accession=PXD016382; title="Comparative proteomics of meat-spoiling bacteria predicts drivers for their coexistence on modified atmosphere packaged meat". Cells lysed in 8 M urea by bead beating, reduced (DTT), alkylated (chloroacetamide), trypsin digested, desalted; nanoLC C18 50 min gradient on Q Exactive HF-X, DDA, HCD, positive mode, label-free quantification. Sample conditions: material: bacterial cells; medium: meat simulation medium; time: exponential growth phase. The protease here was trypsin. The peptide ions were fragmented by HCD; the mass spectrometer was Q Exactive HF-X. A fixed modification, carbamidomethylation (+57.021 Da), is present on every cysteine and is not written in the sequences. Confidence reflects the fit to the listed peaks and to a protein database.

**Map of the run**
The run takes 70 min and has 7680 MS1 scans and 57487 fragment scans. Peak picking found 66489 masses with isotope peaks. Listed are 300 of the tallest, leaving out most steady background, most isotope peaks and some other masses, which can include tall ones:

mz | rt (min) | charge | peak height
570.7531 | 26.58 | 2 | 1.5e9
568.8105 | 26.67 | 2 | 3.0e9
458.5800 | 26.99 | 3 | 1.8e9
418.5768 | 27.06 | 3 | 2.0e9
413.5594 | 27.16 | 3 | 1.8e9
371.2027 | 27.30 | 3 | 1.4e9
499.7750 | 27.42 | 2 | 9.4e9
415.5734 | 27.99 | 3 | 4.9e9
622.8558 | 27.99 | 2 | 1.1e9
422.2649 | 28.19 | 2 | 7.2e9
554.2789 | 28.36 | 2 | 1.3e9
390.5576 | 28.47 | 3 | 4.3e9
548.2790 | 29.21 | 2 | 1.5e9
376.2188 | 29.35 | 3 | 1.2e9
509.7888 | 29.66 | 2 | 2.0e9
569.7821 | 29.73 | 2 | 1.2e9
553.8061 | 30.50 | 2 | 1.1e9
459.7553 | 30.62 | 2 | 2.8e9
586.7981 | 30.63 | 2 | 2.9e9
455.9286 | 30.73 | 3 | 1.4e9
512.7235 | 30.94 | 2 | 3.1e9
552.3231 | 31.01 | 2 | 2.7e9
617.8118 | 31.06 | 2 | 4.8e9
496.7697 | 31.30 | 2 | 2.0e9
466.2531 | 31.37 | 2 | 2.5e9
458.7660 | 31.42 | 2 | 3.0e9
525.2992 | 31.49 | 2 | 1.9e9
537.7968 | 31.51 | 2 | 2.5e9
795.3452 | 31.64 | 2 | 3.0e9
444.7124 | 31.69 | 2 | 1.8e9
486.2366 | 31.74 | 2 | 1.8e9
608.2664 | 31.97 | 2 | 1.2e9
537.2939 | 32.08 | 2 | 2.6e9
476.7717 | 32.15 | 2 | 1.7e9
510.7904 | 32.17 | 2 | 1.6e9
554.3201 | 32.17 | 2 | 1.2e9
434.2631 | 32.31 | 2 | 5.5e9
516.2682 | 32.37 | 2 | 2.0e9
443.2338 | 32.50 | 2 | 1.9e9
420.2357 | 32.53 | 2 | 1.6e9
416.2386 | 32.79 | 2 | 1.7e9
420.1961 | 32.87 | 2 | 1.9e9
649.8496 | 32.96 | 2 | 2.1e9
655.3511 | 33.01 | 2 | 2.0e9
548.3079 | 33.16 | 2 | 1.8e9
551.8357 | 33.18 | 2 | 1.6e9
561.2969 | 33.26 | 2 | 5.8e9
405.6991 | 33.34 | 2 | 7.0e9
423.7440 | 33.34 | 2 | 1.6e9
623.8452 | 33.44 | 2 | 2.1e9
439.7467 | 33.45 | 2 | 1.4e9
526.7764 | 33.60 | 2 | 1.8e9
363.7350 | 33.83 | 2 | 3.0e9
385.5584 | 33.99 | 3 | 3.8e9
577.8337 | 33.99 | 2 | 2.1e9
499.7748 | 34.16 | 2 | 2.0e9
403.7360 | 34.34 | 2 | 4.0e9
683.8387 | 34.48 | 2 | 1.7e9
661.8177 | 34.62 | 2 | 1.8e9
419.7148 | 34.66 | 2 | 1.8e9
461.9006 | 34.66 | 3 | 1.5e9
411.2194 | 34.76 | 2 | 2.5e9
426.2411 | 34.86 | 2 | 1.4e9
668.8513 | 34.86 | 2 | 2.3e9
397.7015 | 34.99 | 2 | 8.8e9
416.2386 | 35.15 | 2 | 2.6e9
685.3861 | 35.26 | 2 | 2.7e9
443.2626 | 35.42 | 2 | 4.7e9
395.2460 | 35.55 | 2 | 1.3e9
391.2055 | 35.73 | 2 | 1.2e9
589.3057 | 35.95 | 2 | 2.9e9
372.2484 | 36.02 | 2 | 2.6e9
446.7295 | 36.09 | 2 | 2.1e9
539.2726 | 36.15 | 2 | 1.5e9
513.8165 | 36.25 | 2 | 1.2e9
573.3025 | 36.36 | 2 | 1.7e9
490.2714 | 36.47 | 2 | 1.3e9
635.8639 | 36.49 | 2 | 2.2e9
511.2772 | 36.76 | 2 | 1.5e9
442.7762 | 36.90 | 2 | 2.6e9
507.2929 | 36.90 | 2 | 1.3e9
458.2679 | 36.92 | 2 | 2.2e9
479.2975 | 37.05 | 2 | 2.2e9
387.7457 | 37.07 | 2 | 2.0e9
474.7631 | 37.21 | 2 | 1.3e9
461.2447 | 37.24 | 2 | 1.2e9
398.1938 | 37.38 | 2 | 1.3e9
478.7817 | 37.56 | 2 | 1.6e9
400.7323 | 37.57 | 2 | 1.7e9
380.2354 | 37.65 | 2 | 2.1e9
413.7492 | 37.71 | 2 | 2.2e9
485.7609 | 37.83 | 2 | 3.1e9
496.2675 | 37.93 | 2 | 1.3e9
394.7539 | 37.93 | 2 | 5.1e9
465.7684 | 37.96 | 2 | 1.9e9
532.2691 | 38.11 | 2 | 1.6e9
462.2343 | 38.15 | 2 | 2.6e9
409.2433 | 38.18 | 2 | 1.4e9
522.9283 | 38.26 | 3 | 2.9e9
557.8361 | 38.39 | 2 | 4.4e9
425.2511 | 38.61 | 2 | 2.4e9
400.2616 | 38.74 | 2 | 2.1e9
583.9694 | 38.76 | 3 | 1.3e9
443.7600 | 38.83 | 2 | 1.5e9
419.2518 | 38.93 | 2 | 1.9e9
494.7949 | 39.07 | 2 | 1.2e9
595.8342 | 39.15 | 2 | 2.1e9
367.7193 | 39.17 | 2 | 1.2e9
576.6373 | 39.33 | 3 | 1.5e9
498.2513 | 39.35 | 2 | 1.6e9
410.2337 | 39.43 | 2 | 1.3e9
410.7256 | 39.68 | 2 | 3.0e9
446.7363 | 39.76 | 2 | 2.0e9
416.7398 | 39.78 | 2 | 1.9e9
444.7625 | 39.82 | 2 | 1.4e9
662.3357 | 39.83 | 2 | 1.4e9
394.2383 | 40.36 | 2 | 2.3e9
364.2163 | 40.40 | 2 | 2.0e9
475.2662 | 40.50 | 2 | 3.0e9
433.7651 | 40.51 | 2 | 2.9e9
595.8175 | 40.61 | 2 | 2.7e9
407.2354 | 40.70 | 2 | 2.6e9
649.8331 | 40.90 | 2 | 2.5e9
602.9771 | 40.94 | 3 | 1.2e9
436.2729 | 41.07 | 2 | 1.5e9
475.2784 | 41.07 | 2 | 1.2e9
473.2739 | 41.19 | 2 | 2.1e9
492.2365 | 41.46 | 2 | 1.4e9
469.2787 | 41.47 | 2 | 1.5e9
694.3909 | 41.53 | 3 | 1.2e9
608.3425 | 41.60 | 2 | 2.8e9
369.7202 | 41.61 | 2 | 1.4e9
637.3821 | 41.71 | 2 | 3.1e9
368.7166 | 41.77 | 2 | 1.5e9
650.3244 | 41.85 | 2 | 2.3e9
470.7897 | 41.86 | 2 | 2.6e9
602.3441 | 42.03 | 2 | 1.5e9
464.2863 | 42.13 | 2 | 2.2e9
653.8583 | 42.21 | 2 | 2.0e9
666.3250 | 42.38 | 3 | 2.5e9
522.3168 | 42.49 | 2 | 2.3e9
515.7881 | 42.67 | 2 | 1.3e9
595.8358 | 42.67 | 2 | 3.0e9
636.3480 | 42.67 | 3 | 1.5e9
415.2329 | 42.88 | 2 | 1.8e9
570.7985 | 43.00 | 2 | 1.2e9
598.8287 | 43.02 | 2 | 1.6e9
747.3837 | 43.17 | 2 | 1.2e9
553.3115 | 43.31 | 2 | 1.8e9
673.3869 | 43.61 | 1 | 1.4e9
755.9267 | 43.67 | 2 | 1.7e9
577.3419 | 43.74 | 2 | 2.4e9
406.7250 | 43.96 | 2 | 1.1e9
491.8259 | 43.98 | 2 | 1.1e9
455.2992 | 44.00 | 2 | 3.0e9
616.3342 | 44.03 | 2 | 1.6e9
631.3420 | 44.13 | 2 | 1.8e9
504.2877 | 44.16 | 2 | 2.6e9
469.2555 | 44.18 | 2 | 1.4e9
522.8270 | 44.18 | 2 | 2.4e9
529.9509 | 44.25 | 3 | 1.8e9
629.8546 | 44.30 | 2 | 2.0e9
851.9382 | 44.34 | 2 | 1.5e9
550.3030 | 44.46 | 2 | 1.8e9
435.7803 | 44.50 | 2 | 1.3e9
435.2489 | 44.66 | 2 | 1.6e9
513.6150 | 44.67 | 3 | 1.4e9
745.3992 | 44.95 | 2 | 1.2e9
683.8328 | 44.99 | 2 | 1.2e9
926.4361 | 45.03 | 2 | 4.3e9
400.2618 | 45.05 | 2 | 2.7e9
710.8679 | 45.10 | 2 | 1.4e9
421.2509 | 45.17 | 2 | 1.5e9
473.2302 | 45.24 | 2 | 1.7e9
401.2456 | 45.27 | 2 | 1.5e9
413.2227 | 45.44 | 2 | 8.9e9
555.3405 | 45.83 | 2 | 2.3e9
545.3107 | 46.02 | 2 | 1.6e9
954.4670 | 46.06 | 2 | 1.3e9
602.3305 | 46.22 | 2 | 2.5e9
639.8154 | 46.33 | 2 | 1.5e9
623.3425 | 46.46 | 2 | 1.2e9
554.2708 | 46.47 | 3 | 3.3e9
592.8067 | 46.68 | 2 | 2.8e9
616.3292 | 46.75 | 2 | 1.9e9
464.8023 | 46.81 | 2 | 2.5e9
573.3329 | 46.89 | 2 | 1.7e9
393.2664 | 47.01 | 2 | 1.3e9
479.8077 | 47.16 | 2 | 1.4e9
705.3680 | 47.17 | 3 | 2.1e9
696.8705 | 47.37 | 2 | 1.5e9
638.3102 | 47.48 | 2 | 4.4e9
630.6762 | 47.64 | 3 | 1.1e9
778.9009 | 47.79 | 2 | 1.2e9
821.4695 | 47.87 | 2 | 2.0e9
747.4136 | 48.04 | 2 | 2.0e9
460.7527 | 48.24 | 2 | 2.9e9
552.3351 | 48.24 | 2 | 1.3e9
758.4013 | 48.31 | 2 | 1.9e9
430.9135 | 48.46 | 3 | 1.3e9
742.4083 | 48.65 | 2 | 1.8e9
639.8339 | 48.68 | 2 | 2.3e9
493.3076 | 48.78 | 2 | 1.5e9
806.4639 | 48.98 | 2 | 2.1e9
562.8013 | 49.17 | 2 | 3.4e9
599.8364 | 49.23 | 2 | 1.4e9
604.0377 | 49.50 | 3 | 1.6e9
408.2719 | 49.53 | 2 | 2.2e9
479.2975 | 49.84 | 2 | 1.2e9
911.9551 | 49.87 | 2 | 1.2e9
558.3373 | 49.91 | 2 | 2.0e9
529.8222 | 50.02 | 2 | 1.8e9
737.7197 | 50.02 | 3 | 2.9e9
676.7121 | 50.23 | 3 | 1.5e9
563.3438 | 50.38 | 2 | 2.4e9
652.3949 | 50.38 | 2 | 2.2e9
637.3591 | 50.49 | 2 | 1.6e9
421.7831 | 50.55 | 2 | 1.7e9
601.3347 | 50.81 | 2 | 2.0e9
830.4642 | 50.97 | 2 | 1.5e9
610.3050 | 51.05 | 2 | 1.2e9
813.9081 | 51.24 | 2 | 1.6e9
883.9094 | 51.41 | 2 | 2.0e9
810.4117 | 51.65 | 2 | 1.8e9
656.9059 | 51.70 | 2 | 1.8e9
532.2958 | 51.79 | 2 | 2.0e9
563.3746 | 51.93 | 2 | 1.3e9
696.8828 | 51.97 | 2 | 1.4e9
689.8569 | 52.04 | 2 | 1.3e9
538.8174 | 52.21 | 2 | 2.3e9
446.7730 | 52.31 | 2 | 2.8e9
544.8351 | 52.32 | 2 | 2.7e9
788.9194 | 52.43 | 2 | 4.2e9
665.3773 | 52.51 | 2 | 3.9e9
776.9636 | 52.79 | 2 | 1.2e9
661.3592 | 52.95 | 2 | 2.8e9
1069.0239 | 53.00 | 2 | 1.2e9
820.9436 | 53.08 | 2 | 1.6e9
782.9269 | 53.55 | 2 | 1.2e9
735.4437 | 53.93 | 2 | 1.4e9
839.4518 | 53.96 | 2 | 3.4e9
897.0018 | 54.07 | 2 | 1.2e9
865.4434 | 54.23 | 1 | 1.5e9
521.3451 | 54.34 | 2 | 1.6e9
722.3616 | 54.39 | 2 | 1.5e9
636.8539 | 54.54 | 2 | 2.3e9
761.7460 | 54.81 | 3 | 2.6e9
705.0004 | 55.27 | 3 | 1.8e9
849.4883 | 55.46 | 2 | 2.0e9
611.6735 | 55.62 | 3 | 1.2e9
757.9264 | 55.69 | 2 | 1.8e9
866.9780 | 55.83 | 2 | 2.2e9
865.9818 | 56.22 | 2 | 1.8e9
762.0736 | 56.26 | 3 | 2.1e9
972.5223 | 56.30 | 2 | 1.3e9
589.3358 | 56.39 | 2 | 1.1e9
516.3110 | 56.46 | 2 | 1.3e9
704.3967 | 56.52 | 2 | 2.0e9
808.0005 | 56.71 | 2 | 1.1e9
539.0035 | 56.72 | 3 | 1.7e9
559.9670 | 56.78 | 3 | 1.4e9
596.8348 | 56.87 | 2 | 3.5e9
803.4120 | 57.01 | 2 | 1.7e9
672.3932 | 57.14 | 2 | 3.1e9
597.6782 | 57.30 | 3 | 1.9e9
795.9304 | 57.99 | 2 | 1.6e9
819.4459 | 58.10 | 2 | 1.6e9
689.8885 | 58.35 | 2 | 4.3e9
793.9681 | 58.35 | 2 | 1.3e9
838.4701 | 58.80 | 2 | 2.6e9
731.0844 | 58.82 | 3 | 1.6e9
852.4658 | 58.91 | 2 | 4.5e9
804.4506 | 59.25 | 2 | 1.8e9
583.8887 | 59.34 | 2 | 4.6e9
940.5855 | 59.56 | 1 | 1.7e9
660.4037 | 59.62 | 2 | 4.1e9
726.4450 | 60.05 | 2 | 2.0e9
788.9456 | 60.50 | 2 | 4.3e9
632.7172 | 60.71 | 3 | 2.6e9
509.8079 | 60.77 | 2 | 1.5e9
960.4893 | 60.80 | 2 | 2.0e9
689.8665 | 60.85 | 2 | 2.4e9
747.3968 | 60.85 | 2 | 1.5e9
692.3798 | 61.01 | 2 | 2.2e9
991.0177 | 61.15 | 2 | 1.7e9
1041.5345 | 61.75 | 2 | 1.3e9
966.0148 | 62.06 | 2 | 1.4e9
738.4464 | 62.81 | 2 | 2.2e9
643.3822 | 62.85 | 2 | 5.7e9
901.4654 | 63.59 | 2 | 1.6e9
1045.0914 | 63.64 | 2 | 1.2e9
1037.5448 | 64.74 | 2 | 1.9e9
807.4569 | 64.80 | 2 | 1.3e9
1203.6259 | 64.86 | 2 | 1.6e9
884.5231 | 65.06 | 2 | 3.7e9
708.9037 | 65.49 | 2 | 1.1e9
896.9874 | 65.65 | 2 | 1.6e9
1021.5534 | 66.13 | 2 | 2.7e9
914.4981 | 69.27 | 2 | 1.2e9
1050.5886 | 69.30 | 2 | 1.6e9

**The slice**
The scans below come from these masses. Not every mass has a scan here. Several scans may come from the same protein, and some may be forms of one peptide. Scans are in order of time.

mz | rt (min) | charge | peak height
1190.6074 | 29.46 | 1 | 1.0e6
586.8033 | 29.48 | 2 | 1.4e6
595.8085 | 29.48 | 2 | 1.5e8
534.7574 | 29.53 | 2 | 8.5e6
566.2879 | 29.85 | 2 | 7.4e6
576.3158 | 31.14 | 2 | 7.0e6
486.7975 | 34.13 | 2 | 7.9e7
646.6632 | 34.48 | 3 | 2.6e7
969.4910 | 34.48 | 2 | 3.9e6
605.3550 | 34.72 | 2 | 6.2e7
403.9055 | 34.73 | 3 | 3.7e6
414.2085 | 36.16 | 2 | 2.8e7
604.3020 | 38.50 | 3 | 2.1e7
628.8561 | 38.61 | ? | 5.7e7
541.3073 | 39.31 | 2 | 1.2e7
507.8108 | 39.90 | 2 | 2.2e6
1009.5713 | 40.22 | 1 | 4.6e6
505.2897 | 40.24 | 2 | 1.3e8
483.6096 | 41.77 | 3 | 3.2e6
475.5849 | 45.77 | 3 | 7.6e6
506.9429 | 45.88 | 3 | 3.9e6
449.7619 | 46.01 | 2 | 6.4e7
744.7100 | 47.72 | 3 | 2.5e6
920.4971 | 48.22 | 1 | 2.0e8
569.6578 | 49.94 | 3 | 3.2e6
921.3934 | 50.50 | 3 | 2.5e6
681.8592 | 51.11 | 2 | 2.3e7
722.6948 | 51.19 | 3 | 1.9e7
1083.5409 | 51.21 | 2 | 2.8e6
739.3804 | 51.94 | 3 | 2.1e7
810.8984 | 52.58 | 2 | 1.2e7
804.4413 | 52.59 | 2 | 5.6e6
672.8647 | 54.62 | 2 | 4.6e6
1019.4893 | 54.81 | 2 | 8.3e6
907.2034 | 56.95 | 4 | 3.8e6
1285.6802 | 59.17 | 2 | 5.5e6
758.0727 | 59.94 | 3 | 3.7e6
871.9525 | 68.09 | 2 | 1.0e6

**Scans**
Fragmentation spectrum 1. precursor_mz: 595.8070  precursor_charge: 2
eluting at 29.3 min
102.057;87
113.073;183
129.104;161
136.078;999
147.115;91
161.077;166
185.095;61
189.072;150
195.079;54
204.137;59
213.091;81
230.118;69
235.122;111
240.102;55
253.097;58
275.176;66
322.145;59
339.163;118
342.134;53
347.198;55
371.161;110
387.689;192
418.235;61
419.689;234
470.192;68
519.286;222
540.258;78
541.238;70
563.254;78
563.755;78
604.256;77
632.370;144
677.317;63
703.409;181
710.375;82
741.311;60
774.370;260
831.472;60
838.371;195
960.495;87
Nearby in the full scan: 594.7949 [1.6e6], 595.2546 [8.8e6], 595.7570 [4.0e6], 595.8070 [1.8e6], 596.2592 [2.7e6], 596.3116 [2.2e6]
Ions assigned: a1 = 102.057, y1-H2O = 129.104, y1 = 147.115, b2-H2O = 213.091, b3-H2O = 342.134, y3 = 347.198, y4 = 418.235, b4-H2O = 470.192, y5 = 519.286, b5-H2O = 541.238, y6 = 632.370, y7 = 703.409, y8 = 831.472
Proposed peptides: {"ETEQAITAAEK": "99%"}
From: Glutarate-semialdehyde dehydrogenase DavD (Ortholog succinate-semialdehyde dehydrogenase, gene gabD) (davD, A0A2X0R7P5)

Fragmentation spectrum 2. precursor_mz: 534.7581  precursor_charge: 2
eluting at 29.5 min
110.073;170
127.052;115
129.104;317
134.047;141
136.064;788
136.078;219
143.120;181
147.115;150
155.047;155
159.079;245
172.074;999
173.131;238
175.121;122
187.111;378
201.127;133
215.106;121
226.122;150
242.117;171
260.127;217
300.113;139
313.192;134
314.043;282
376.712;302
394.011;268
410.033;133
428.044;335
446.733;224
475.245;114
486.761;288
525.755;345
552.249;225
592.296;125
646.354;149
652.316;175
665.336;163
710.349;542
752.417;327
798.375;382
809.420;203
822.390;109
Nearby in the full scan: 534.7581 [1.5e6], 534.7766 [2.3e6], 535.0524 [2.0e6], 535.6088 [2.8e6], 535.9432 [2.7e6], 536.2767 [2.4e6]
Ions assigned: no assignments
Proposed peptides: none found

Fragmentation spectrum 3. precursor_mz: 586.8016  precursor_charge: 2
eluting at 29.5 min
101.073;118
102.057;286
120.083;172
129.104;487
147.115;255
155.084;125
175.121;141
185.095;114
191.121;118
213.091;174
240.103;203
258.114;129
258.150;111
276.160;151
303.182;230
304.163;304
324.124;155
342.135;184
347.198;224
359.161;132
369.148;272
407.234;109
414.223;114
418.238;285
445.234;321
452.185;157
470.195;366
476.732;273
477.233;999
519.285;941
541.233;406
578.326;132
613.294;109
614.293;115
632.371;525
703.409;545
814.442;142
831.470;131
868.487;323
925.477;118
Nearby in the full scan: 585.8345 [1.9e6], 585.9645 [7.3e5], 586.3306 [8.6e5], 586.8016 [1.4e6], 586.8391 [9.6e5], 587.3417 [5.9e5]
Relative to scan 1, the neutral mass is about 18.01 Da lighter. The peaks in common include scan 1's y1, y3, y4, y5, y6, y7 and y8.
Ions assigned: imm Q = 101.073, a1 = 102.057, y1-H2O = 129.104, y1 = 147.115, b2-H2O = 213.091, E(-h2o)Q internal = 240.103, y2-H2O = 258.150, y2 = 276.160, b3-H2O = 324.124, b3 = 342.135, y3 = 347.198, y8-H2O++ = 407.234, y4 = 418.238, b4-H2O = 452.185, b4 = 470.195, y5 = 519.285, b5 = 541.233, y6 = 632.371, y7 = 703.409, y8-NH3 = 814.442, y8 = 831.470, y9-NH3 = 925.477
Proposed peptides: {"ETE(-h2o)QAITAAEK": "65%", "ET(-h2o)EQAITAAEK": "15%", "E(-h2o)TEQAITAAEK": "10%"}
The doubt is over which residue is modified.
From: Glutarate-semialdehyde dehydrogenase DavD (Ortholog succinate-semialdehyde dehydrogenase, gene gabD) (davD, A0A2X0R7P5)

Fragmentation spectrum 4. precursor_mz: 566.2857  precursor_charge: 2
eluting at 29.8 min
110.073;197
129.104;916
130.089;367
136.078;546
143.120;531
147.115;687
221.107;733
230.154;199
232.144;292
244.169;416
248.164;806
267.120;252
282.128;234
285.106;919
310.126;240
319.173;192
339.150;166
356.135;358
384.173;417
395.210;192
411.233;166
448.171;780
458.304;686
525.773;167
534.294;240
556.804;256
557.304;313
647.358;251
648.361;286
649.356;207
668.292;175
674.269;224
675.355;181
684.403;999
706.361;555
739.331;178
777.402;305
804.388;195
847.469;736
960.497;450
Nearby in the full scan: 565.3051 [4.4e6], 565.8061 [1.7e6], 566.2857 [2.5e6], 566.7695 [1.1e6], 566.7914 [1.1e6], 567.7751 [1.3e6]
Ions assigned: imm H = 110.073, y1-H2O = 129.104, y1-NH3 = 130.089, imm Y = 136.078, y1 = 147.115, b2-CH4SO = 221.107, y2-H2O = 230.154, y2 = 248.164, b2 = 285.106, b3-CH4SO = 384.173, b3 = 448.171, y4 = 458.304, b5 = 674.269, y6 = 684.403, y7 = 847.469
Proposed peptides: {"M(ox)HYPEPITK": "99%"}
From: Recombination protein RecR (recR, A0A1D2KF78)

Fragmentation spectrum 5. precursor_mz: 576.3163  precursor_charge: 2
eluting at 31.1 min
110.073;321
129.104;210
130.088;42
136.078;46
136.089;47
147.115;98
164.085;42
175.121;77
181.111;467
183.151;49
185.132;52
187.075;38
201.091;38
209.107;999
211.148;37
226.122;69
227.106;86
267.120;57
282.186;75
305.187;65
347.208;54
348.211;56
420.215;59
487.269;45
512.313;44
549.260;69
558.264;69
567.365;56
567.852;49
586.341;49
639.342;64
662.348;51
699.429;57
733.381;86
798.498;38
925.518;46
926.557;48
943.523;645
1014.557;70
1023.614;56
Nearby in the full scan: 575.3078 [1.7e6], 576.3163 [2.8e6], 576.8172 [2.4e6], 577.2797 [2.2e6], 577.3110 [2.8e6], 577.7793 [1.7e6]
Ions assigned: imm H = 110.073, y1-H2O = 129.104, y1-NH3 = 130.088, y1 = 147.115, a2 = 181.111, PI-CO internal = 183.151, IA internal = 185.132, b2 = 209.107, PI internal = 211.148, API internal = 282.186, y3 = 305.187, y4 = 420.215, y5 = 549.260, PIAIED internal = 639.342, y6 = 662.348, y7 = 733.381, y9-H2O = 925.518, y9 = 943.523, y10 = 1014.557
Proposed peptides: {"HAPIAIEDGTK": "99%"}
From: Elongation factor Tu (tuf, A0A1D2KGU1)

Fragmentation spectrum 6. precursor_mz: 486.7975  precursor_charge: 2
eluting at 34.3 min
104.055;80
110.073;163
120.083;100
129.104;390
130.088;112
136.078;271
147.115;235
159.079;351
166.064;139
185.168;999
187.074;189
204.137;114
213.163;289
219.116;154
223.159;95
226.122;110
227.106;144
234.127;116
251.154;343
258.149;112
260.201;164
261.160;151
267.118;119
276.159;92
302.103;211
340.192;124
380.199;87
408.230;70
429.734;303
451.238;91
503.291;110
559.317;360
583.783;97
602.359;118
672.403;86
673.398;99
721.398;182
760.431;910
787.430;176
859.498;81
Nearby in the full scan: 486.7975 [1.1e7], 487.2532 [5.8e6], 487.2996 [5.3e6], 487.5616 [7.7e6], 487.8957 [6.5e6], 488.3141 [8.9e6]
Ions assigned: y1-H2O = 129.104, y1-NH3 = 130.088, y1 = 147.115, a2 = 185.168, b2 = 213.163, VSA internal = 258.149, y4 = 503.291, y5 = 602.359, y6 = 673.398, y7 = 760.431, y8 = 859.498
Proposed peptides: {"LVSAVEQVK": "99%"}
From: Glutarate-semialdehyde dehydrogenase DavD (Ortholog succinate-semialdehyde dehydrogenase, gene gabD) (davD, A0A2X0R7P5)
Another precursor seems to contribute: LHEALFNK [z=2] - b2 = 251.154, y2 = 261.160, b3 = 380.199, y3 = 408.230, b4 = 451.238, y6 = 721.398

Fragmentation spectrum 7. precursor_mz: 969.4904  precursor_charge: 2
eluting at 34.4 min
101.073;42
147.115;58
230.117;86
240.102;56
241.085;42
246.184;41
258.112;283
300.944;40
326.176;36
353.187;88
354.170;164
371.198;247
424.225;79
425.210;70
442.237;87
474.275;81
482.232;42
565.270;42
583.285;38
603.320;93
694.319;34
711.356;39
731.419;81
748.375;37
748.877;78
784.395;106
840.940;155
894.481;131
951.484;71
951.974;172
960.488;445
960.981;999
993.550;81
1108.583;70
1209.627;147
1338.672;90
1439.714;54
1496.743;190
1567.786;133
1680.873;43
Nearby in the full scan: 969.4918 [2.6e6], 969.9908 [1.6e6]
Ions assigned: a1 = 101.073, y1 = 147.115, a2 = 230.117, b2-H2O = 240.102, b2-NH3 = 241.085, y2 = 246.184, b2 = 258.112, b3-H2O = 353.187, b3-NH3 = 354.170, b3 = 371.198, b4-H2O = 424.225, b4-NH3 = 425.210, b4 = 442.237, y4 = 474.275, b5-NH3 = 482.232, b6-NH3 = 583.285, y5 = 603.320, y12-H2O++ = 711.356, y6 = 731.419, y13++ = 748.877, y14++ = 784.395, y15++ = 840.940, y7 = 894.481, precursor-H2O++ = 960.488, precursor-NH3++ = 960.981, y8 = 993.550, y9 = 1108.583, y10 = 1209.627, y11 = 1338.672, y12 = 1439.714, y13 = 1496.743, y14 = 1567.786, y15 = 1680.873
Proposed peptides: {"QELAGTETDVYKENNVK": "99%"}
From: ABC transporter permease (oppC, A0A1D2KNP5)

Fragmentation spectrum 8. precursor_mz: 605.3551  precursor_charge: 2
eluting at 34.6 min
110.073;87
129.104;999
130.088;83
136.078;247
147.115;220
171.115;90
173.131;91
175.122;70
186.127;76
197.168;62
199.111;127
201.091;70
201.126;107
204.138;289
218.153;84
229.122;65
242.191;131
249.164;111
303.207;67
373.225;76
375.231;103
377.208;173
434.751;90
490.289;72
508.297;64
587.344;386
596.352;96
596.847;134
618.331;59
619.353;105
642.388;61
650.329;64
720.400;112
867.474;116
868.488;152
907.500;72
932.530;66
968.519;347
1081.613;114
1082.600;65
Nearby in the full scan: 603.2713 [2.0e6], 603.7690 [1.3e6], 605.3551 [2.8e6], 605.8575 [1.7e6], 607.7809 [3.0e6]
Ions assigned: y1-H2O = 129.104, y1-NH3 = 130.088, y1 = 147.115, y2-H2O = 186.127, y2 = 204.138, b2 = 242.191, y3 = 303.207, precursor-H2O++ = 596.352, precursor-NH3++ = 596.847, y7 = 619.353, y8 = 720.400, y9 = 867.474, b9 = 907.500, y10 = 968.519, y11 = 1081.613
Proposed peptides: {"KLTFTGSTAVGK": "99%"}
From: Glutarate-semialdehyde dehydrogenase DavD (Ortholog succinate-semialdehyde dehydrogenase, gene gabD) (davD, A0A2X0R7P5)

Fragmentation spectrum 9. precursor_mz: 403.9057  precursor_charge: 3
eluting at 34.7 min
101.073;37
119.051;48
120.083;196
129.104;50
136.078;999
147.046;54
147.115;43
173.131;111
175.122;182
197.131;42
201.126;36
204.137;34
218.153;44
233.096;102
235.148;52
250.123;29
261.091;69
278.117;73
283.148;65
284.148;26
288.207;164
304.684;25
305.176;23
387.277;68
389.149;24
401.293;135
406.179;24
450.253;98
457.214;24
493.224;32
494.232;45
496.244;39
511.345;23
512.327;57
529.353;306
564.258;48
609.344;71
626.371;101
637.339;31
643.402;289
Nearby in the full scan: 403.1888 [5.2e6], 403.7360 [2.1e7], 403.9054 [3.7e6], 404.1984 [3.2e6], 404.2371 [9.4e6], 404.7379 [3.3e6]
Ions assigned: imm F = 120.083, y1 = 147.115, y2 = 204.137
Proposed peptides: {"KLTFTGSTAVGK": "60%", "anything else": "40%"}
From: Glutarate-semialdehyde dehydrogenase DavD (Ortholog succinate-semialdehyde dehydrogenase, gene gabD) (davD, A0A2X0R7P5), if the peptide is right

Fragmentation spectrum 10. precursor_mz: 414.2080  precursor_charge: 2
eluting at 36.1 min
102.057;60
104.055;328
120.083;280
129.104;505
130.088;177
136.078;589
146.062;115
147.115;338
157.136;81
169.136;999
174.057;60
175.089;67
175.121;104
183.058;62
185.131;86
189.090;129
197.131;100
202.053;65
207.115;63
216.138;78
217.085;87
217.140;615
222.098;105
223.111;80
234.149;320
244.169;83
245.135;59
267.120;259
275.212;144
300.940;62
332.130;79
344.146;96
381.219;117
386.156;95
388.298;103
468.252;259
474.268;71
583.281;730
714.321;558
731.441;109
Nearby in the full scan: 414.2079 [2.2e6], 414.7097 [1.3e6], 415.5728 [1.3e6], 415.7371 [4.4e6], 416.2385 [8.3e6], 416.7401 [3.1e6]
Ions assigned: imm M = 104.055, imm F = 120.083, y1-H2O = 129.104, y1-NH3 = 130.088, y1 = 147.115, y2-H2O = 216.138, a2 = 217.140, y2 = 234.149, b2 = 245.135, y3 = 381.219, y4 = 468.252, y5 = 583.281, y6 = 714.321
Proposed peptides: {"LMDSFSK": "99%"}
From: Recombination protein RecR (recR, A0A1D2KF78)

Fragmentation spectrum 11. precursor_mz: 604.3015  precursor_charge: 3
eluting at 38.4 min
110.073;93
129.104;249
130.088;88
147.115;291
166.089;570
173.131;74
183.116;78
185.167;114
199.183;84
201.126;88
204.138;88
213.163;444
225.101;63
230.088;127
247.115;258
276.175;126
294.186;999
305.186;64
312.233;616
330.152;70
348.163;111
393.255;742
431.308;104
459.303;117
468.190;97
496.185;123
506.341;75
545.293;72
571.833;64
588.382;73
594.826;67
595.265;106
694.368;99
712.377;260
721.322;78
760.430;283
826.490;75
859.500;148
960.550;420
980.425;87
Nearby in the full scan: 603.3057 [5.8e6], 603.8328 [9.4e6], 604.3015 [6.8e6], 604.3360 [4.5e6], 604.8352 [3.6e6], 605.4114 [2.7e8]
Ions assigned: a2 = 173.131, b2-H2O = 183.116, b2 = 201.126, y4 = 595.265, b8 = 826.490
Proposed peptides: {"ISRPSLTAM(ox)QDSWM(ox)R": "60%", "anything else": "40%"}
From: ABC transporter permease (oppC, A0A1D2KNP5), if the peptide is right

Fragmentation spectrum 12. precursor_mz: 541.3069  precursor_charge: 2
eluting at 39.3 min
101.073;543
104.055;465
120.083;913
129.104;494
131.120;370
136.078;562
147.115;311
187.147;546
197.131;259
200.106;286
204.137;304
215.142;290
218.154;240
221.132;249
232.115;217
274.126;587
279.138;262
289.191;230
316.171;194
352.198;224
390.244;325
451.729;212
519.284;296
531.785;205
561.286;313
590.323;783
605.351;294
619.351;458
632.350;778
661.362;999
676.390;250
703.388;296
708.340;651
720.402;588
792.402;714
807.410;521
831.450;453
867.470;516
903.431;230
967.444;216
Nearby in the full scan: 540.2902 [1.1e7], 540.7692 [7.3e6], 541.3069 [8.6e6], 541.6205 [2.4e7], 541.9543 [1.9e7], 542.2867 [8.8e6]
Compared with scan 8, this peptide measures about 128.10 Da lighter. Shared peaks include scan 8's y1, y2, y7, y8 and y9.
Ions assigned: imm F = 120.083, y1-H2O = 129.104, y1 = 147.115, a2 = 187.147, b2-H2O = 197.131, y2 = 204.137, b2 = 215.142, y7 = 619.351, y8 = 720.402, y9 = 867.470
Proposed peptides: {"LTFTGSTAVGK": "99%"}
From: Glutarate-semialdehyde dehydrogenase DavD (Ortholog succinate-semialdehyde dehydrogenase, gene gabD) (davD, A0A2X0R7P5)

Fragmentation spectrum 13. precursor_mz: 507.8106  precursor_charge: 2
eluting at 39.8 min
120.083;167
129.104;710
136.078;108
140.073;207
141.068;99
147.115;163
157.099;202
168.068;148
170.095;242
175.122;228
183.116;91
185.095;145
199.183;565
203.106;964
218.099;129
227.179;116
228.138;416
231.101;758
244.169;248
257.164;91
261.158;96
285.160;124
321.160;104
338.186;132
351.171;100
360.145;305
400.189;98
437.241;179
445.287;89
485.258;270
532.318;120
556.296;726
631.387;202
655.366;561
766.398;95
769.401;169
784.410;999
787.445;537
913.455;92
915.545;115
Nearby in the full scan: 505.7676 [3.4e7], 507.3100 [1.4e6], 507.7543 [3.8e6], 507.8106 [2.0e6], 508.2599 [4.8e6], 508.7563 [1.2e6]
Ions assigned: a2 = 129.104, y1 = 147.115, b2 = 157.099, b3 = 228.138, a4 = 257.164, y2 = 261.158, b4 = 285.160, y5 = 532.318, y6 = 631.387, y10 = 915.545
Proposed peptides: {"VGAGVVASINK": "99%"}
From: Elongation factor Tu (tuf, A0A1D2KGU1)

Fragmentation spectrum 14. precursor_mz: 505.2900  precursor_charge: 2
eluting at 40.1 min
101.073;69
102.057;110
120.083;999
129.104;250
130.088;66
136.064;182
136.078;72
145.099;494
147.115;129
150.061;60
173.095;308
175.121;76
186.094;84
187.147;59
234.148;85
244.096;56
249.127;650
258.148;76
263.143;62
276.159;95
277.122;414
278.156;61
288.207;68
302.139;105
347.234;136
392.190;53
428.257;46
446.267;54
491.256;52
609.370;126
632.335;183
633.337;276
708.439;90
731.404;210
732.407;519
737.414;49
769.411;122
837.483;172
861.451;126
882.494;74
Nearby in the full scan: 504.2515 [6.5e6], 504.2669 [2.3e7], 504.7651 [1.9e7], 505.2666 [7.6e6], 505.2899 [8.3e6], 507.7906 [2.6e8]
Ions assigned: imm E = 102.057, y1-H2O = 129.104, y1-NH3 = 130.088, imm Y = 136.078, a2 = 145.099, y1 = 147.115, b2 = 173.095, y2 = 234.148, b3 = 302.139, y3 = 347.234, EVY internal = 392.190, EVYV internal = 491.256, y5 = 609.370, y6 = 708.439, y7 = 837.483
Proposed peptides: {"TAEVYVLSK": "99%"}
From: Elongation factor Tu (tuf, A0A1D2KGU1)

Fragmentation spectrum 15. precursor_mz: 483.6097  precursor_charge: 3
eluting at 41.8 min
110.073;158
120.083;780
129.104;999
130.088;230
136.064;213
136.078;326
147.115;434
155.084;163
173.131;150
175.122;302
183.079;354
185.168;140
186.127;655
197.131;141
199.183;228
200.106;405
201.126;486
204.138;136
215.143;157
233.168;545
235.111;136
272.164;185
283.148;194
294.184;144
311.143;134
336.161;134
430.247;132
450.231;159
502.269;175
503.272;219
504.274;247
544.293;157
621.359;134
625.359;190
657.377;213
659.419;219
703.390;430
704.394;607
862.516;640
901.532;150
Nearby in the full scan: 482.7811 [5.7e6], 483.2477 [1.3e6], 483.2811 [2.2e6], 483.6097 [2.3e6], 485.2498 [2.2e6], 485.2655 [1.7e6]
Ions assigned: imm F = 120.083, y1-H2O = 129.104, y1-NH3 = 130.088, y1 = 147.115, b2-NH3 = 183.079, b2 = 200.106, y3++ = 204.138, y2 = 294.184, y12++ = 625.359, y8 = 862.516
Proposed peptides: {"AQAMGKPTSGILFK": "90%"}
From: ABC transporter permease (oppC, A0A1D2KNP5)

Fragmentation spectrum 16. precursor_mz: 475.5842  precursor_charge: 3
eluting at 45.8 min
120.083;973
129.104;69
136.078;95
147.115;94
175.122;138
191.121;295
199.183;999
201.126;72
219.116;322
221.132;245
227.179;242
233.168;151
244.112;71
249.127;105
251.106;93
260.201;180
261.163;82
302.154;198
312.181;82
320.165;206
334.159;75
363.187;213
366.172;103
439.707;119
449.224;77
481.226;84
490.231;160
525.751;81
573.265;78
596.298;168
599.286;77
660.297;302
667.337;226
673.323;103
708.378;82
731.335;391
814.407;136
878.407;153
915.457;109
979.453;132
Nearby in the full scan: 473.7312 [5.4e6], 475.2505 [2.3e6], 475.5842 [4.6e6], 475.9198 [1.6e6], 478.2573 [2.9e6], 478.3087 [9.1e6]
Ions assigned: no assignments
Proposed peptides: unassigned

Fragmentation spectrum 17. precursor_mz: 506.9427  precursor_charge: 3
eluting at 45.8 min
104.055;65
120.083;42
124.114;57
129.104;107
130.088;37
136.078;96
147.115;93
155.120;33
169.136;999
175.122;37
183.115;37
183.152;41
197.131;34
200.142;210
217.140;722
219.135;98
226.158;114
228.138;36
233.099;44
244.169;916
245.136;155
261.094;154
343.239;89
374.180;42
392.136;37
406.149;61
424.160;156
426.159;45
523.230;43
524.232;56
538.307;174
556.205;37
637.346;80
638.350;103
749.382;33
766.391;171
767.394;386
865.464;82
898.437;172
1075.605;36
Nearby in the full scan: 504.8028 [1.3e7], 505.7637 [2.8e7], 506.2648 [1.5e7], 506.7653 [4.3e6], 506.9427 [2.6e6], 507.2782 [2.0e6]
Ions assigned: imm F = 120.083, y1 = 175.122, a2 = 200.142, b2 = 228.138, y9++ = 538.307, y11-H2O++ = 637.346, y7 = 865.464, y9 = 1075.605
Proposed peptides: {"NIDTPLSNDVFKR": "90%"}
From: DUF2785 domain-containing protein (CNY62_05780, A0A291BXL7)

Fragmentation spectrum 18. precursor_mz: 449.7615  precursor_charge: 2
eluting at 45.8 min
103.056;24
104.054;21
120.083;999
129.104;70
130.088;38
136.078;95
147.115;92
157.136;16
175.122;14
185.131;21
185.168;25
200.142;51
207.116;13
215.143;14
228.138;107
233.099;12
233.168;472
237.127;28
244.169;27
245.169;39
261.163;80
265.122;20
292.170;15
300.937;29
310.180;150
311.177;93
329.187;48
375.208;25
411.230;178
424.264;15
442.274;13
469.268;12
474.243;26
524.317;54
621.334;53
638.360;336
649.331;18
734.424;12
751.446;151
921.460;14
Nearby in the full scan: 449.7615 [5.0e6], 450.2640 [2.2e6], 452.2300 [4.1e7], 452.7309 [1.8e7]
Ions assigned: imm F = 120.083, y1-H2O = 129.104, y1-NH3 = 130.088, imm Y = 136.078, y1 = 147.115, LN-CO internal = 200.142, IT internal = 215.143, LN internal = 228.138, a2 = 233.168, TY-CO internal = 237.127, b2 = 261.163, TY internal = 265.122, y2-H2O = 292.170, y2 = 310.180, NIT-H2O internal = 311.177, NIT internal = 329.187, b3 = 375.208, y3 = 411.230, LNIT internal = 442.274, y4 = 524.317, y5-NH3 = 621.334, y5 = 638.360, y6-NH3 = 734.424, y6 = 751.446
Proposed peptides: {"FLNITYK": "99%"}
From: Glutarate-semialdehyde dehydrogenase DavD (Ortholog succinate-semialdehyde dehydrogenase, gene gabD) (davD, A0A2X0R7P5)

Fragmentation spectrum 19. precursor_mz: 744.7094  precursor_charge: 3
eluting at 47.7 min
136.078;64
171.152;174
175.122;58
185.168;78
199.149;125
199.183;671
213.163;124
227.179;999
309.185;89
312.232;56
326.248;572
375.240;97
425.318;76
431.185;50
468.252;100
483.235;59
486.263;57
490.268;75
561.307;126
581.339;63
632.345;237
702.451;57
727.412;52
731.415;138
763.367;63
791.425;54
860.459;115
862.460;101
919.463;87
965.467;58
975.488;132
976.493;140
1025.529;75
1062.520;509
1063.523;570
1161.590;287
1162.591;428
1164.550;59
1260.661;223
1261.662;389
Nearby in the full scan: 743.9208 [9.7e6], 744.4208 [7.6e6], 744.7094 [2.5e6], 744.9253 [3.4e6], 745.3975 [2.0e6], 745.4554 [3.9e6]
Ions assigned: imm Y = 136.078, b10++ = 483.235, y7 = 791.425, y8 = 862.460, b10 = 965.467, y9 = 1025.529
Proposed peptides: {"IAHGLPM(ox)GGDLEYADEVTLSK": "60%", "anything else": "40%"}
From: Recombination protein RecR (recR, A0A1D2KF78), if the peptide is right
Another precursor seems to contribute: IIVVSDEVAADTVR [z=2] - y1 = 175.122, b2 = 227.179, b3 = 326.248, y3 = 375.240, b4 = 425.318, y4 = 490.268, y5 = 561.307, y6 = 632.345, y7 = 731.415, y8 = 860.459, y9 = 975.488, y10 = 1062.520, y11 = 1161.590, y12 = 1260.661

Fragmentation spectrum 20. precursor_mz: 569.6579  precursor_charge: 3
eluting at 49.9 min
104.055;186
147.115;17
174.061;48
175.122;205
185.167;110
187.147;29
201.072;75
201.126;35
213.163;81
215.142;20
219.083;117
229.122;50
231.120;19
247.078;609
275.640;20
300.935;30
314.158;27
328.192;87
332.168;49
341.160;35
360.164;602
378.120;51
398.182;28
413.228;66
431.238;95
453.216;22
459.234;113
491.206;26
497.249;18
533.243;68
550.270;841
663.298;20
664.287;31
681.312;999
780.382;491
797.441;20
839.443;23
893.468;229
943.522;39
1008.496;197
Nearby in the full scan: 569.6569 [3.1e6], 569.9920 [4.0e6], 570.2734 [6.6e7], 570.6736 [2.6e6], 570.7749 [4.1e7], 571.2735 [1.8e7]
Ions assigned: y1 = 147.115, a2 = 187.147, b2 = 215.142, y15++ = 797.441, y9 = 943.522
Proposed peptides: {"ITVELHAPIAIEDGTK": "50%", "anything else": "50%"}
From: Elongation factor Tu (tuf, A0A1D2KGU1), if the peptide is right

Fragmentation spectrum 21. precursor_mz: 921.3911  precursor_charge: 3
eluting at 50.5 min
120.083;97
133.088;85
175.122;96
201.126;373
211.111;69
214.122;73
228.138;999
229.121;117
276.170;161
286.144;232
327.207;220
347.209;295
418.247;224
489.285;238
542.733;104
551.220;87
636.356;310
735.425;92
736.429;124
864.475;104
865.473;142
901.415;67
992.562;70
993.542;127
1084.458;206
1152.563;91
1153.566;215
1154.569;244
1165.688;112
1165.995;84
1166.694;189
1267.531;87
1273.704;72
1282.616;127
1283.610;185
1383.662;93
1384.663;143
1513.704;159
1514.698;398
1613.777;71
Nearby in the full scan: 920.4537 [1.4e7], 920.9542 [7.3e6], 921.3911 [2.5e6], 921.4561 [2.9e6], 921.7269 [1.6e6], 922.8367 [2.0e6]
Ions assigned: imm F = 120.083, a2 = 201.126, b2-H2O = 211.111, b2 = 229.121, b3 = 286.144, y8++ = 542.733, y4 = 551.220, y8 = 1084.458, y21++ = 1267.531
Proposed peptides: {"DLGFCSVCGHITDTDPCYICEDK": "60%", "anything else": "40%"}
From: Recombination protein RecR (recR, A0A1D2KF78), if the peptide is right

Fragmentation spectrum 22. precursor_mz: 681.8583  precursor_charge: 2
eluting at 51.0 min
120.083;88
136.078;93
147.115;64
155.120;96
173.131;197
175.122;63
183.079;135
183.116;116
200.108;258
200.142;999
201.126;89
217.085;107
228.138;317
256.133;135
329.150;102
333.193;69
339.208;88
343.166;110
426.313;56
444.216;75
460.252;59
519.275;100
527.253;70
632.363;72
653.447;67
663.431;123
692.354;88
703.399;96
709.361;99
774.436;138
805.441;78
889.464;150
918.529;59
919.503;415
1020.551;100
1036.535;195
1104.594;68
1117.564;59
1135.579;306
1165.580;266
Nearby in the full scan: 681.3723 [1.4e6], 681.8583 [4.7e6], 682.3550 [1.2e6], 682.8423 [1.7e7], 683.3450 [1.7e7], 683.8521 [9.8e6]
Against scan 17, the neutral mass is about 156.10 Da lighter. Shared peaks include that scan's b2. Moved by the same mass, divided by the ion's charge: that scan's y7 to 709.361 (y6 here), y9 to 919.503 (y8 here), y9++ to 460.252 (y8++ here).
Ions assigned: imm F = 120.083, y1 = 147.115, LS-CO internal = 173.131, LS-H2O internal = 183.116, a2 = 200.142, LS internal = 201.126, DT internal = 217.085, b2 = 228.138, b3 = 343.166, b4 = 444.216, y8++ = 460.252, PLSND internal = 527.253, y6 = 709.361, y8 = 919.503, y9 = 1020.551, y10-H2O = 1117.564, y10 = 1135.579
Proposed peptides: {"NIDTPLSNDVFK": "90%"}
From: DUF2785 domain-containing protein (CNY62_05780, A0A291BXL7)
Another precursor seems to contribute: AQEFDAALWGTR [z=2] - y1 = 175.122, b2 = 200.108, b3 = 329.150, y3 = 333.193, y4 = 519.275, y5 = 632.363, y6 = 703.399, y7 = 774.436, y8 = 889.464, y9 = 1036.535, y10 = 1165.580

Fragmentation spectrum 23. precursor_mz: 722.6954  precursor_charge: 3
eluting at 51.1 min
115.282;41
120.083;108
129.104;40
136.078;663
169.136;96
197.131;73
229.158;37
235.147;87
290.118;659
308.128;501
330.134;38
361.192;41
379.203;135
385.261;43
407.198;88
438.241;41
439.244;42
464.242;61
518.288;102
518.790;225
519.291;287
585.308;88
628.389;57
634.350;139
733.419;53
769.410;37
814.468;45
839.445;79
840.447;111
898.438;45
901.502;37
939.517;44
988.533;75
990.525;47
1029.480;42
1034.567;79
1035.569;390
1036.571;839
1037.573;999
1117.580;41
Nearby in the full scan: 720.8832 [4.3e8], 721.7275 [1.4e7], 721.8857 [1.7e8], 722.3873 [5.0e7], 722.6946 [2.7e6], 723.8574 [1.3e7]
Ions assigned: imm F = 120.083, y1-H2O = 129.104, y4 = 464.242, b5 = 585.308, y6 = 634.350, y7 = 733.419, b8 = 898.438, y9 = 990.525, b9 = 1029.480
Proposed peptides: {"KNDNIPSEMFEQVGISTEK": "90%"}
From: ABC transporter permease (oppC, A0A1D2KNP5)

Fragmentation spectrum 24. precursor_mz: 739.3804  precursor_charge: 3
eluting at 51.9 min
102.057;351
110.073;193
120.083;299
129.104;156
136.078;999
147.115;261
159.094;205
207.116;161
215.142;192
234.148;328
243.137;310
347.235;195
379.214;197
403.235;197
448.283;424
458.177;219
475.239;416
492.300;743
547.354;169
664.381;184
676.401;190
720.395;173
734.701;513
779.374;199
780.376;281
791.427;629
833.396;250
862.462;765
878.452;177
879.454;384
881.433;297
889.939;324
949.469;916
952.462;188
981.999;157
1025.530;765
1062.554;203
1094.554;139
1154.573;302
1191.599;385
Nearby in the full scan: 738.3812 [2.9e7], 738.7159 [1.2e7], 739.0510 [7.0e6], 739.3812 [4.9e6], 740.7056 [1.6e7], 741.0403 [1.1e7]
Ions assigned: imm E = 102.057, imm H = 110.073, y1-H2O = 129.104, imm Y = 136.078, y1 = 147.115, TL internal = 215.142, y2 = 234.148, LE internal = 243.137, y3 = 347.235, b4 = 379.214, y4 = 448.283, PMGGD internal = 458.177, b10++ = 475.239, b5 = 492.300, y5 = 547.354, y6 = 676.401, b7 = 720.395, y7 = 791.427, y8 = 862.462, b10 = 949.469, y9 = 1025.530, b11 = 1062.554, y10 = 1154.573, b12 = 1191.599
Proposed peptides: {"IAHGLPMGGDLEYADEVTLSK": "99%"}
From: Recombination protein RecR (recR, A0A1D2KF78)

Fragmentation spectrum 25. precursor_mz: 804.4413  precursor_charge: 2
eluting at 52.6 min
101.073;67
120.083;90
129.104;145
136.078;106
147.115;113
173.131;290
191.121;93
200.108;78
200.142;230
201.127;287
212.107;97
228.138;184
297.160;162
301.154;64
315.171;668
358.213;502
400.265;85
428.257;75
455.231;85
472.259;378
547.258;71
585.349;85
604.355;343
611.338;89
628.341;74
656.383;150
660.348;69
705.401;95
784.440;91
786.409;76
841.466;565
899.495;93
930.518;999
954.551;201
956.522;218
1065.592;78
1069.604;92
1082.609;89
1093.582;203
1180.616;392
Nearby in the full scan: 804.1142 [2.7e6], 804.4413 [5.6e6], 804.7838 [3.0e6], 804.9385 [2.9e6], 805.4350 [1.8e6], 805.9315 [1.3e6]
Ions assigned: imm Q = 101.073, imm F = 120.083, y1-H2O = 129.104, imm Y = 136.078, y1 = 147.115, a2 = 173.131, IN-CO internal = 200.142, b2 = 201.127, IN internal = 228.138, b3-H2O = 297.160, b3 = 315.171, a4 = 400.265, b4 = 428.257, y6 = 604.355, b6-H2O = 660.348, y7 = 705.401, y9 = 930.518, y10 = 1093.582, y11 = 1180.616
Proposed peptides: {"SINISYPQTPFGGVK": "99%"}
From: Glutarate-semialdehyde dehydrogenase DavD (Ortholog succinate-semialdehyde dehydrogenase, gene gabD) (davD, A0A2X0R7P5)

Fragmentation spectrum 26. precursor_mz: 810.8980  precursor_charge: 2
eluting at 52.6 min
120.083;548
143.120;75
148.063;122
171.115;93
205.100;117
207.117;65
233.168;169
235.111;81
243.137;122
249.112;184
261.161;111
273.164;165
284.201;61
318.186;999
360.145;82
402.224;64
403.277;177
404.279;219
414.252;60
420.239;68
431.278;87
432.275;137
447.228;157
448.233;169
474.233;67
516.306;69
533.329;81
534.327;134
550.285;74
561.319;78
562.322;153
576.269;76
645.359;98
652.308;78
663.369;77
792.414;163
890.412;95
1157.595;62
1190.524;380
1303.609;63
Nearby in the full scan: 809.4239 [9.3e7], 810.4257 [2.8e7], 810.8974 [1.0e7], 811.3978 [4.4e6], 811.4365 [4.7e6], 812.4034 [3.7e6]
Ions assigned: imm F = 120.083, a2 = 143.120, b2 = 171.115, y3 = 261.161, b3 = 318.186, y5 = 447.228, y6 = 576.269, y12++ = 652.308, y8 = 890.412, y11 = 1190.524, y12 = 1303.609
Proposed peptides: {"GLFIN(deam)GQWQEADGGK": "85%", "anything else": "15%"}
From: Glutarate-semialdehyde dehydrogenase DavD (Ortholog succinate-semialdehyde dehydrogenase, gene gabD) (davD, A0A2X0R7P5)

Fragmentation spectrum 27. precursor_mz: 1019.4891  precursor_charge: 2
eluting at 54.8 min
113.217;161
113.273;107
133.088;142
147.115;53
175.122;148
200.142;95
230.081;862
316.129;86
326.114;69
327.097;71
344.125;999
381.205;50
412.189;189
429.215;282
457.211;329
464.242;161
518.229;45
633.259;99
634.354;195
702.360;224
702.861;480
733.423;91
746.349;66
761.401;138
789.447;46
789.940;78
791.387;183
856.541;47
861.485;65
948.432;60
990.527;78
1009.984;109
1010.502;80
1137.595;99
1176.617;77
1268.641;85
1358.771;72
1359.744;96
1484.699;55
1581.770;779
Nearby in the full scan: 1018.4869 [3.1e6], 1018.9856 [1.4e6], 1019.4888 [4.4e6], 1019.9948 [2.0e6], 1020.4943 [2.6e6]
Relative to scan 23, the neutral mass is about 128.10 Da lighter. Shared peaks include that scan's y4, y6, y7 and y9. Shifted by that mass: scan 23's b5 to 457.211 (b4 here).
Ions assigned: y1 = 147.115, b2 = 230.081, a3 = 316.129, b3-H2O = 326.114, b3-NH3 = 327.097, b3 = 344.125, a4 = 429.215, b4 = 457.211, y4 = 464.242, y6 = 634.354, y7 = 733.423, y14++ = 791.387, y8 = 861.485, y9 = 990.527, y10 = 1137.595, y11 = 1268.641, y14 = 1581.770
Proposed peptides: {"NDNIPSEMFEQVGISTEK": "99%"}
From: ABC transporter permease (oppC, A0A1D2KNP5)

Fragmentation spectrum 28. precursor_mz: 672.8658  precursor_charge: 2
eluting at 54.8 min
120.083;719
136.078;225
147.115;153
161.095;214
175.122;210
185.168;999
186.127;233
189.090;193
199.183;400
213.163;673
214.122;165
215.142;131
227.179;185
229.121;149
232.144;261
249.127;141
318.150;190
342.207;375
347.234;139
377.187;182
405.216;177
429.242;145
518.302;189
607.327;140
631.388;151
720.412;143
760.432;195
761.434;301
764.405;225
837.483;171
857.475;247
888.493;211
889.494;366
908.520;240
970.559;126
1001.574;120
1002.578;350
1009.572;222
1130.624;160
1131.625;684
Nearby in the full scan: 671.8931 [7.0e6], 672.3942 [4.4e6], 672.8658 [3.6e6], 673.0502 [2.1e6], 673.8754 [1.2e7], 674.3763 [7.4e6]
Relative to scan 14, the neutral mass is about 335.15 Da heavier. Shared peaks include that scan's y1, y3 and y7.
Ions assigned: imm F = 120.083, imm Y = 136.078, y1 = 147.115, a2 = 161.095, b2 = 189.090, b3-H2O = 318.150, y3 = 347.234, y7 = 837.483, y8 = 908.520, y9 = 1009.572
Proposed peptides: {"TSFTAEVYVLSK": "99%"}
From: Elongation factor Tu (tuf, A0A1D2KGU1)

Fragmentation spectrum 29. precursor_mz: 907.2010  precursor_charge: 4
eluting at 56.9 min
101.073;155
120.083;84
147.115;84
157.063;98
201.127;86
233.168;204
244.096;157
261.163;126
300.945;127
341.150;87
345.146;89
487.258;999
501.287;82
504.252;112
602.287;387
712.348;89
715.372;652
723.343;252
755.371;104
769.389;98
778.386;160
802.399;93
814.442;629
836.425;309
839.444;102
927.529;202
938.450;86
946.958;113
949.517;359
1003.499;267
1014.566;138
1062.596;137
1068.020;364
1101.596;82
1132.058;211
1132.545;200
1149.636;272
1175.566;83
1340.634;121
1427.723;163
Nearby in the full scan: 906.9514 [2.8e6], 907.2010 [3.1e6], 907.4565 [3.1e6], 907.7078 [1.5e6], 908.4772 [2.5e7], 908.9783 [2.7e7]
Ions assigned: imm Q = 101.073, y1 = 147.115, SL internal = 201.127, DQ internal = 244.096, DPQ internal = 341.150, TDQ internal = 345.146, y4 = 487.258, y5 = 602.287, b19+++ = 712.348, y6 = 715.372, y7 = 814.442, y8 = 927.529, b17-NH3++ = 938.450, b17++ = 946.958, b18++ = 1003.499, y9 = 1014.566, b19++ = 1068.020, y10 = 1101.596, b20++ = 1132.058, b21++ = 1175.566, b25-H2O++ = 1340.634
Proposed peptides: {"MATDQLHSLSDNELHSLLEQSSSSSLVIDPQDK with an M+1 precursor": "85%", "anything else": "15%"}
From: DUF2785 domain-containing protein (CNY62_05780, A0A291BXL7)

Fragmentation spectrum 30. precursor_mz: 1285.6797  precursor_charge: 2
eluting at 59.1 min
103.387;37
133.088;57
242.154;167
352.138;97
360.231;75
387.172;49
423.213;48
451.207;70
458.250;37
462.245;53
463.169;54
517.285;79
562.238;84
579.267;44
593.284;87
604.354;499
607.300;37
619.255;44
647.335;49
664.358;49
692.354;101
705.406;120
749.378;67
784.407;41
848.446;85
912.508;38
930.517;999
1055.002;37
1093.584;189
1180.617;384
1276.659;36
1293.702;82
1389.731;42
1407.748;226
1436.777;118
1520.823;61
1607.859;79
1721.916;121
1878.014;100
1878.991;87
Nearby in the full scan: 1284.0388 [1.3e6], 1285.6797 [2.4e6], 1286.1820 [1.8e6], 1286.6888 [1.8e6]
Ions assigned: b2 = 242.154, YGM internal = 352.138, y4 = 360.231, YGMV internal = 451.207, PFGGV internal = 458.250, b4 = 462.245, b5 = 593.284, y6 = 604.354, a6 = 664.358, b6 = 692.354, y7 = 705.406, b7 = 749.378, b8 = 848.446, y9-H2O = 912.508, y9 = 930.517, y10 = 1093.584, y11 = 1180.617, b12 = 1276.659, y12 = 1293.702, b13 = 1389.731, y13 = 1407.748, y14 = 1520.823, y15 = 1607.859, y16 = 1721.916, y18 = 1878.014
Proposed peptides: {"LQYGMVGVNSINISYPQTPFGGVK with an M+1 precursor": "99%"}
From: Glutarate-semialdehyde dehydrogenase DavD (Ortholog succinate-semialdehyde dehydrogenase, gene gabD) (davD, A0A2X0R7P5)

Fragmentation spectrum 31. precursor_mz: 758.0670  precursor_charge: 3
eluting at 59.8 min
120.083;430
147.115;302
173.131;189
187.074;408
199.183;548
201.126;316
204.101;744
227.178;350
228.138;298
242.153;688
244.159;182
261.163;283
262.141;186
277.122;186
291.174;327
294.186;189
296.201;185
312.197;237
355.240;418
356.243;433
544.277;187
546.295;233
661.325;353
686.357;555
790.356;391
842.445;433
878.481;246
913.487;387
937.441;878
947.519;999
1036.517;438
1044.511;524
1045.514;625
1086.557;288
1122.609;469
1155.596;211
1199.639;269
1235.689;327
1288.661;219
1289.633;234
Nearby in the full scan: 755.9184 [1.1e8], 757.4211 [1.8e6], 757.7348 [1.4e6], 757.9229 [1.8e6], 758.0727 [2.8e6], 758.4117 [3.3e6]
Ions assigned: imm F = 120.083, y1 = 147.115, a2 = 173.131, b2 = 201.126, LGG internal = 228.138, y2 = 262.141, b3-H2O = 296.201, y5 = 546.295, y6 = 661.325, b9 = 878.481, y8 = 937.441, y9 = 1036.517, b11 = 1122.609, b12 = 1235.689
Proposed peptides: {"LSLELGGHAPFIVFEDANVDK with an M+1 precursor": "90%"}
From: Glutarate-semialdehyde dehydrogenase DavD (Ortholog succinate-semialdehyde dehydrogenase, gene gabD) (davD, A0A2X0R7P5)

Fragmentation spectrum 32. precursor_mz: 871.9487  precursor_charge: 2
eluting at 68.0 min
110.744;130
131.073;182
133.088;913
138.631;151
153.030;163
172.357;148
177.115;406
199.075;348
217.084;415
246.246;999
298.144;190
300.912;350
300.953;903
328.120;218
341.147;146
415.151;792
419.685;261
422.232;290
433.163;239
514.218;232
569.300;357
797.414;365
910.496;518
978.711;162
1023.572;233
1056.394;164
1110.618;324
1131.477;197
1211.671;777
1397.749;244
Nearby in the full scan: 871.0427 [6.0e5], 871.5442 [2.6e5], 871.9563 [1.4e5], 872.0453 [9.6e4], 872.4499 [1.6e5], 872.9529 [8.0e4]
Ions assigned: b2-H2O = 199.075, b2 = 217.084, b3-H2O = 328.120, b4-H2O = 415.151, y4 = 422.232, b4 = 433.163, b5-H2O = 514.218, y5 = 569.300, y7 = 797.414, y8 = 910.496, y9 = 1023.572, y10 = 1110.618, y11 = 1211.671, y13 = 1397.749
Proposed peptides: {"DTESVTSLLDIFTSSK": "99%"}
From: Uncharacterized protein (CNY62_09890, A0A291KI06)

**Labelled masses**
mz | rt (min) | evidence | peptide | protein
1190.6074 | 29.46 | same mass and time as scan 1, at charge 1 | ETEQAITAAEK | davD
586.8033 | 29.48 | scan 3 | ETE(-h2o)QAITAAEK (site uncertain) | davD
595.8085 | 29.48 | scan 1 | ETEQAITAAEK | davD
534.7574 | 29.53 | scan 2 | no label | -
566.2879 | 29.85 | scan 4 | M(ox)HYPEPITK | recR
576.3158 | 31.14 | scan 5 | HAPIAIEDGTK | tuf
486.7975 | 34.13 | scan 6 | LVSAVEQVK | davD
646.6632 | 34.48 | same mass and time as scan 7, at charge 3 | QELAGTETDVYKENNVK | oppC
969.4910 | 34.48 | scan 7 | QELAGTETDVYKENNVK | oppC
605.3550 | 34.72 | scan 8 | KLTFTGSTAVGK | davD
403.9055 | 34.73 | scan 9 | KLTFTGSTAVGK (uncertain) | davD, if the peptide is right
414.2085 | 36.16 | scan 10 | LMDSFSK | recR
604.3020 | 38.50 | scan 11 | ISRPSLTAM(ox)QDSWM(ox)R (uncertain) | oppC, if the peptide is right
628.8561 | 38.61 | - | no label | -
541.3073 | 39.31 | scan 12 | LTFTGSTAVGK | davD
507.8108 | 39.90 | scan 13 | VGAGVVASINK | tuf
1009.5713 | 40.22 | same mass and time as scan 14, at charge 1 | TAEVYVLSK | tuf
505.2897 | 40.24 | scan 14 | TAEVYVLSK | tuf
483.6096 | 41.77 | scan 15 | AQAMGKPTSGILFK | oppC
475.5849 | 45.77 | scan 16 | no label | -
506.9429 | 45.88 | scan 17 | NIDTPLSNDVFKR | DUF2785 domain-containing protein (A0A291BXL7)
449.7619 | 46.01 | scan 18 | FLNITYK | davD
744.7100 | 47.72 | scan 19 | IAHGLPM(ox)GGDLEYADEVTLSK (uncertain) | recR, if the peptide is right
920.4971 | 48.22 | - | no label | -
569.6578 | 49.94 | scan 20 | ITVELHAPIAIEDGTK (only a guess) | tuf, if the peptide is right
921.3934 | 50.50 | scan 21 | DLGFCSVCGHITDTDPCYICEDK (uncertain) | recR, if the peptide is right
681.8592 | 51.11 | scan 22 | NIDTPLSNDVFK | DUF2785 domain-containing protein (A0A291BXL7)
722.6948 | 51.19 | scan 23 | KNDNIPSEMFEQVGISTEK | oppC
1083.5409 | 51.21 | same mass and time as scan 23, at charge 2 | KNDNIPSEMFEQVGISTEK | oppC
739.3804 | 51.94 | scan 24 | IAHGLPMGGDLEYADEVTLSK | recR
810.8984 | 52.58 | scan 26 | GLFIN(deam)GQWQEADGGK | davD
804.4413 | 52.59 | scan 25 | SINISYPQTPFGGVK | davD
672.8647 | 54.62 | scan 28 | TSFTAEVYVLSK | tuf
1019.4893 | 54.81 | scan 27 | NDNIPSEMFEQVGISTEK | oppC
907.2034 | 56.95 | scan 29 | MATDQLHSLSDNELHSLLEQSSSSSLVIDPQDK with an M+1 precursor | DUF2785 domain-containing protein (A0A291BXL7)
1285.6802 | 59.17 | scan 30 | LQYGMVGVNSINISYPQTPFGGVK with an M+1 precursor | davD
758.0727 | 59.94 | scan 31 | LSLELGGHAPFIVFEDANVDK with an M+1 precursor | davD
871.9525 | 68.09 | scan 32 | DTESVTSLLDIFTSSK | Uncharacterized protein (A0A291KI06)

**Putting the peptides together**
- Scans 1, 3, 6, 8, 12, 18, 25, 26, 30 and 31: 9 peptides of Glutarate-semialdehyde dehydrogenase DavD (Ortholog succinate-semialdehyde dehydrogenase, gene gabD) (davD, A0A2X0R7P5). These scans cover residues 16-30, 53-63, 231-242, 255-275, 312-320, 440-463 and 484-490 of its 491 residues. Scan 9 may belong here too.
- Scans 4, 10 and 24: 3 peptides of Recombination protein RecR (recR, A0A1D2KF78). These scans cover residues 1-16 and 170-190 of its 198 residues. Scans 19 and 21 may belong here too.
- Scans 5, 13, 14 and 28: 4 peptides of Elongation factor Tu (tuf, A0A1D2KGU1). These scans cover residues 303-314, 364-374 and 384-394 of its 394 residues. Scan 20 may belong here too.
- Scans 7, 15, 23 and 27: 4 peptides of ABC transporter permease (oppC, A0A1D2KNP5). These scans cover residues 5-23, 100-116 and 236-249 of its 340 residues. Scan 11 may belong here too.
- Scans 17, 22 and 29: 3 peptides of DUF2785 domain-containing protein (CNY62_05780, A0A291BXL7). These scans cover residues 30-62 and 100-112 of its 277 residues.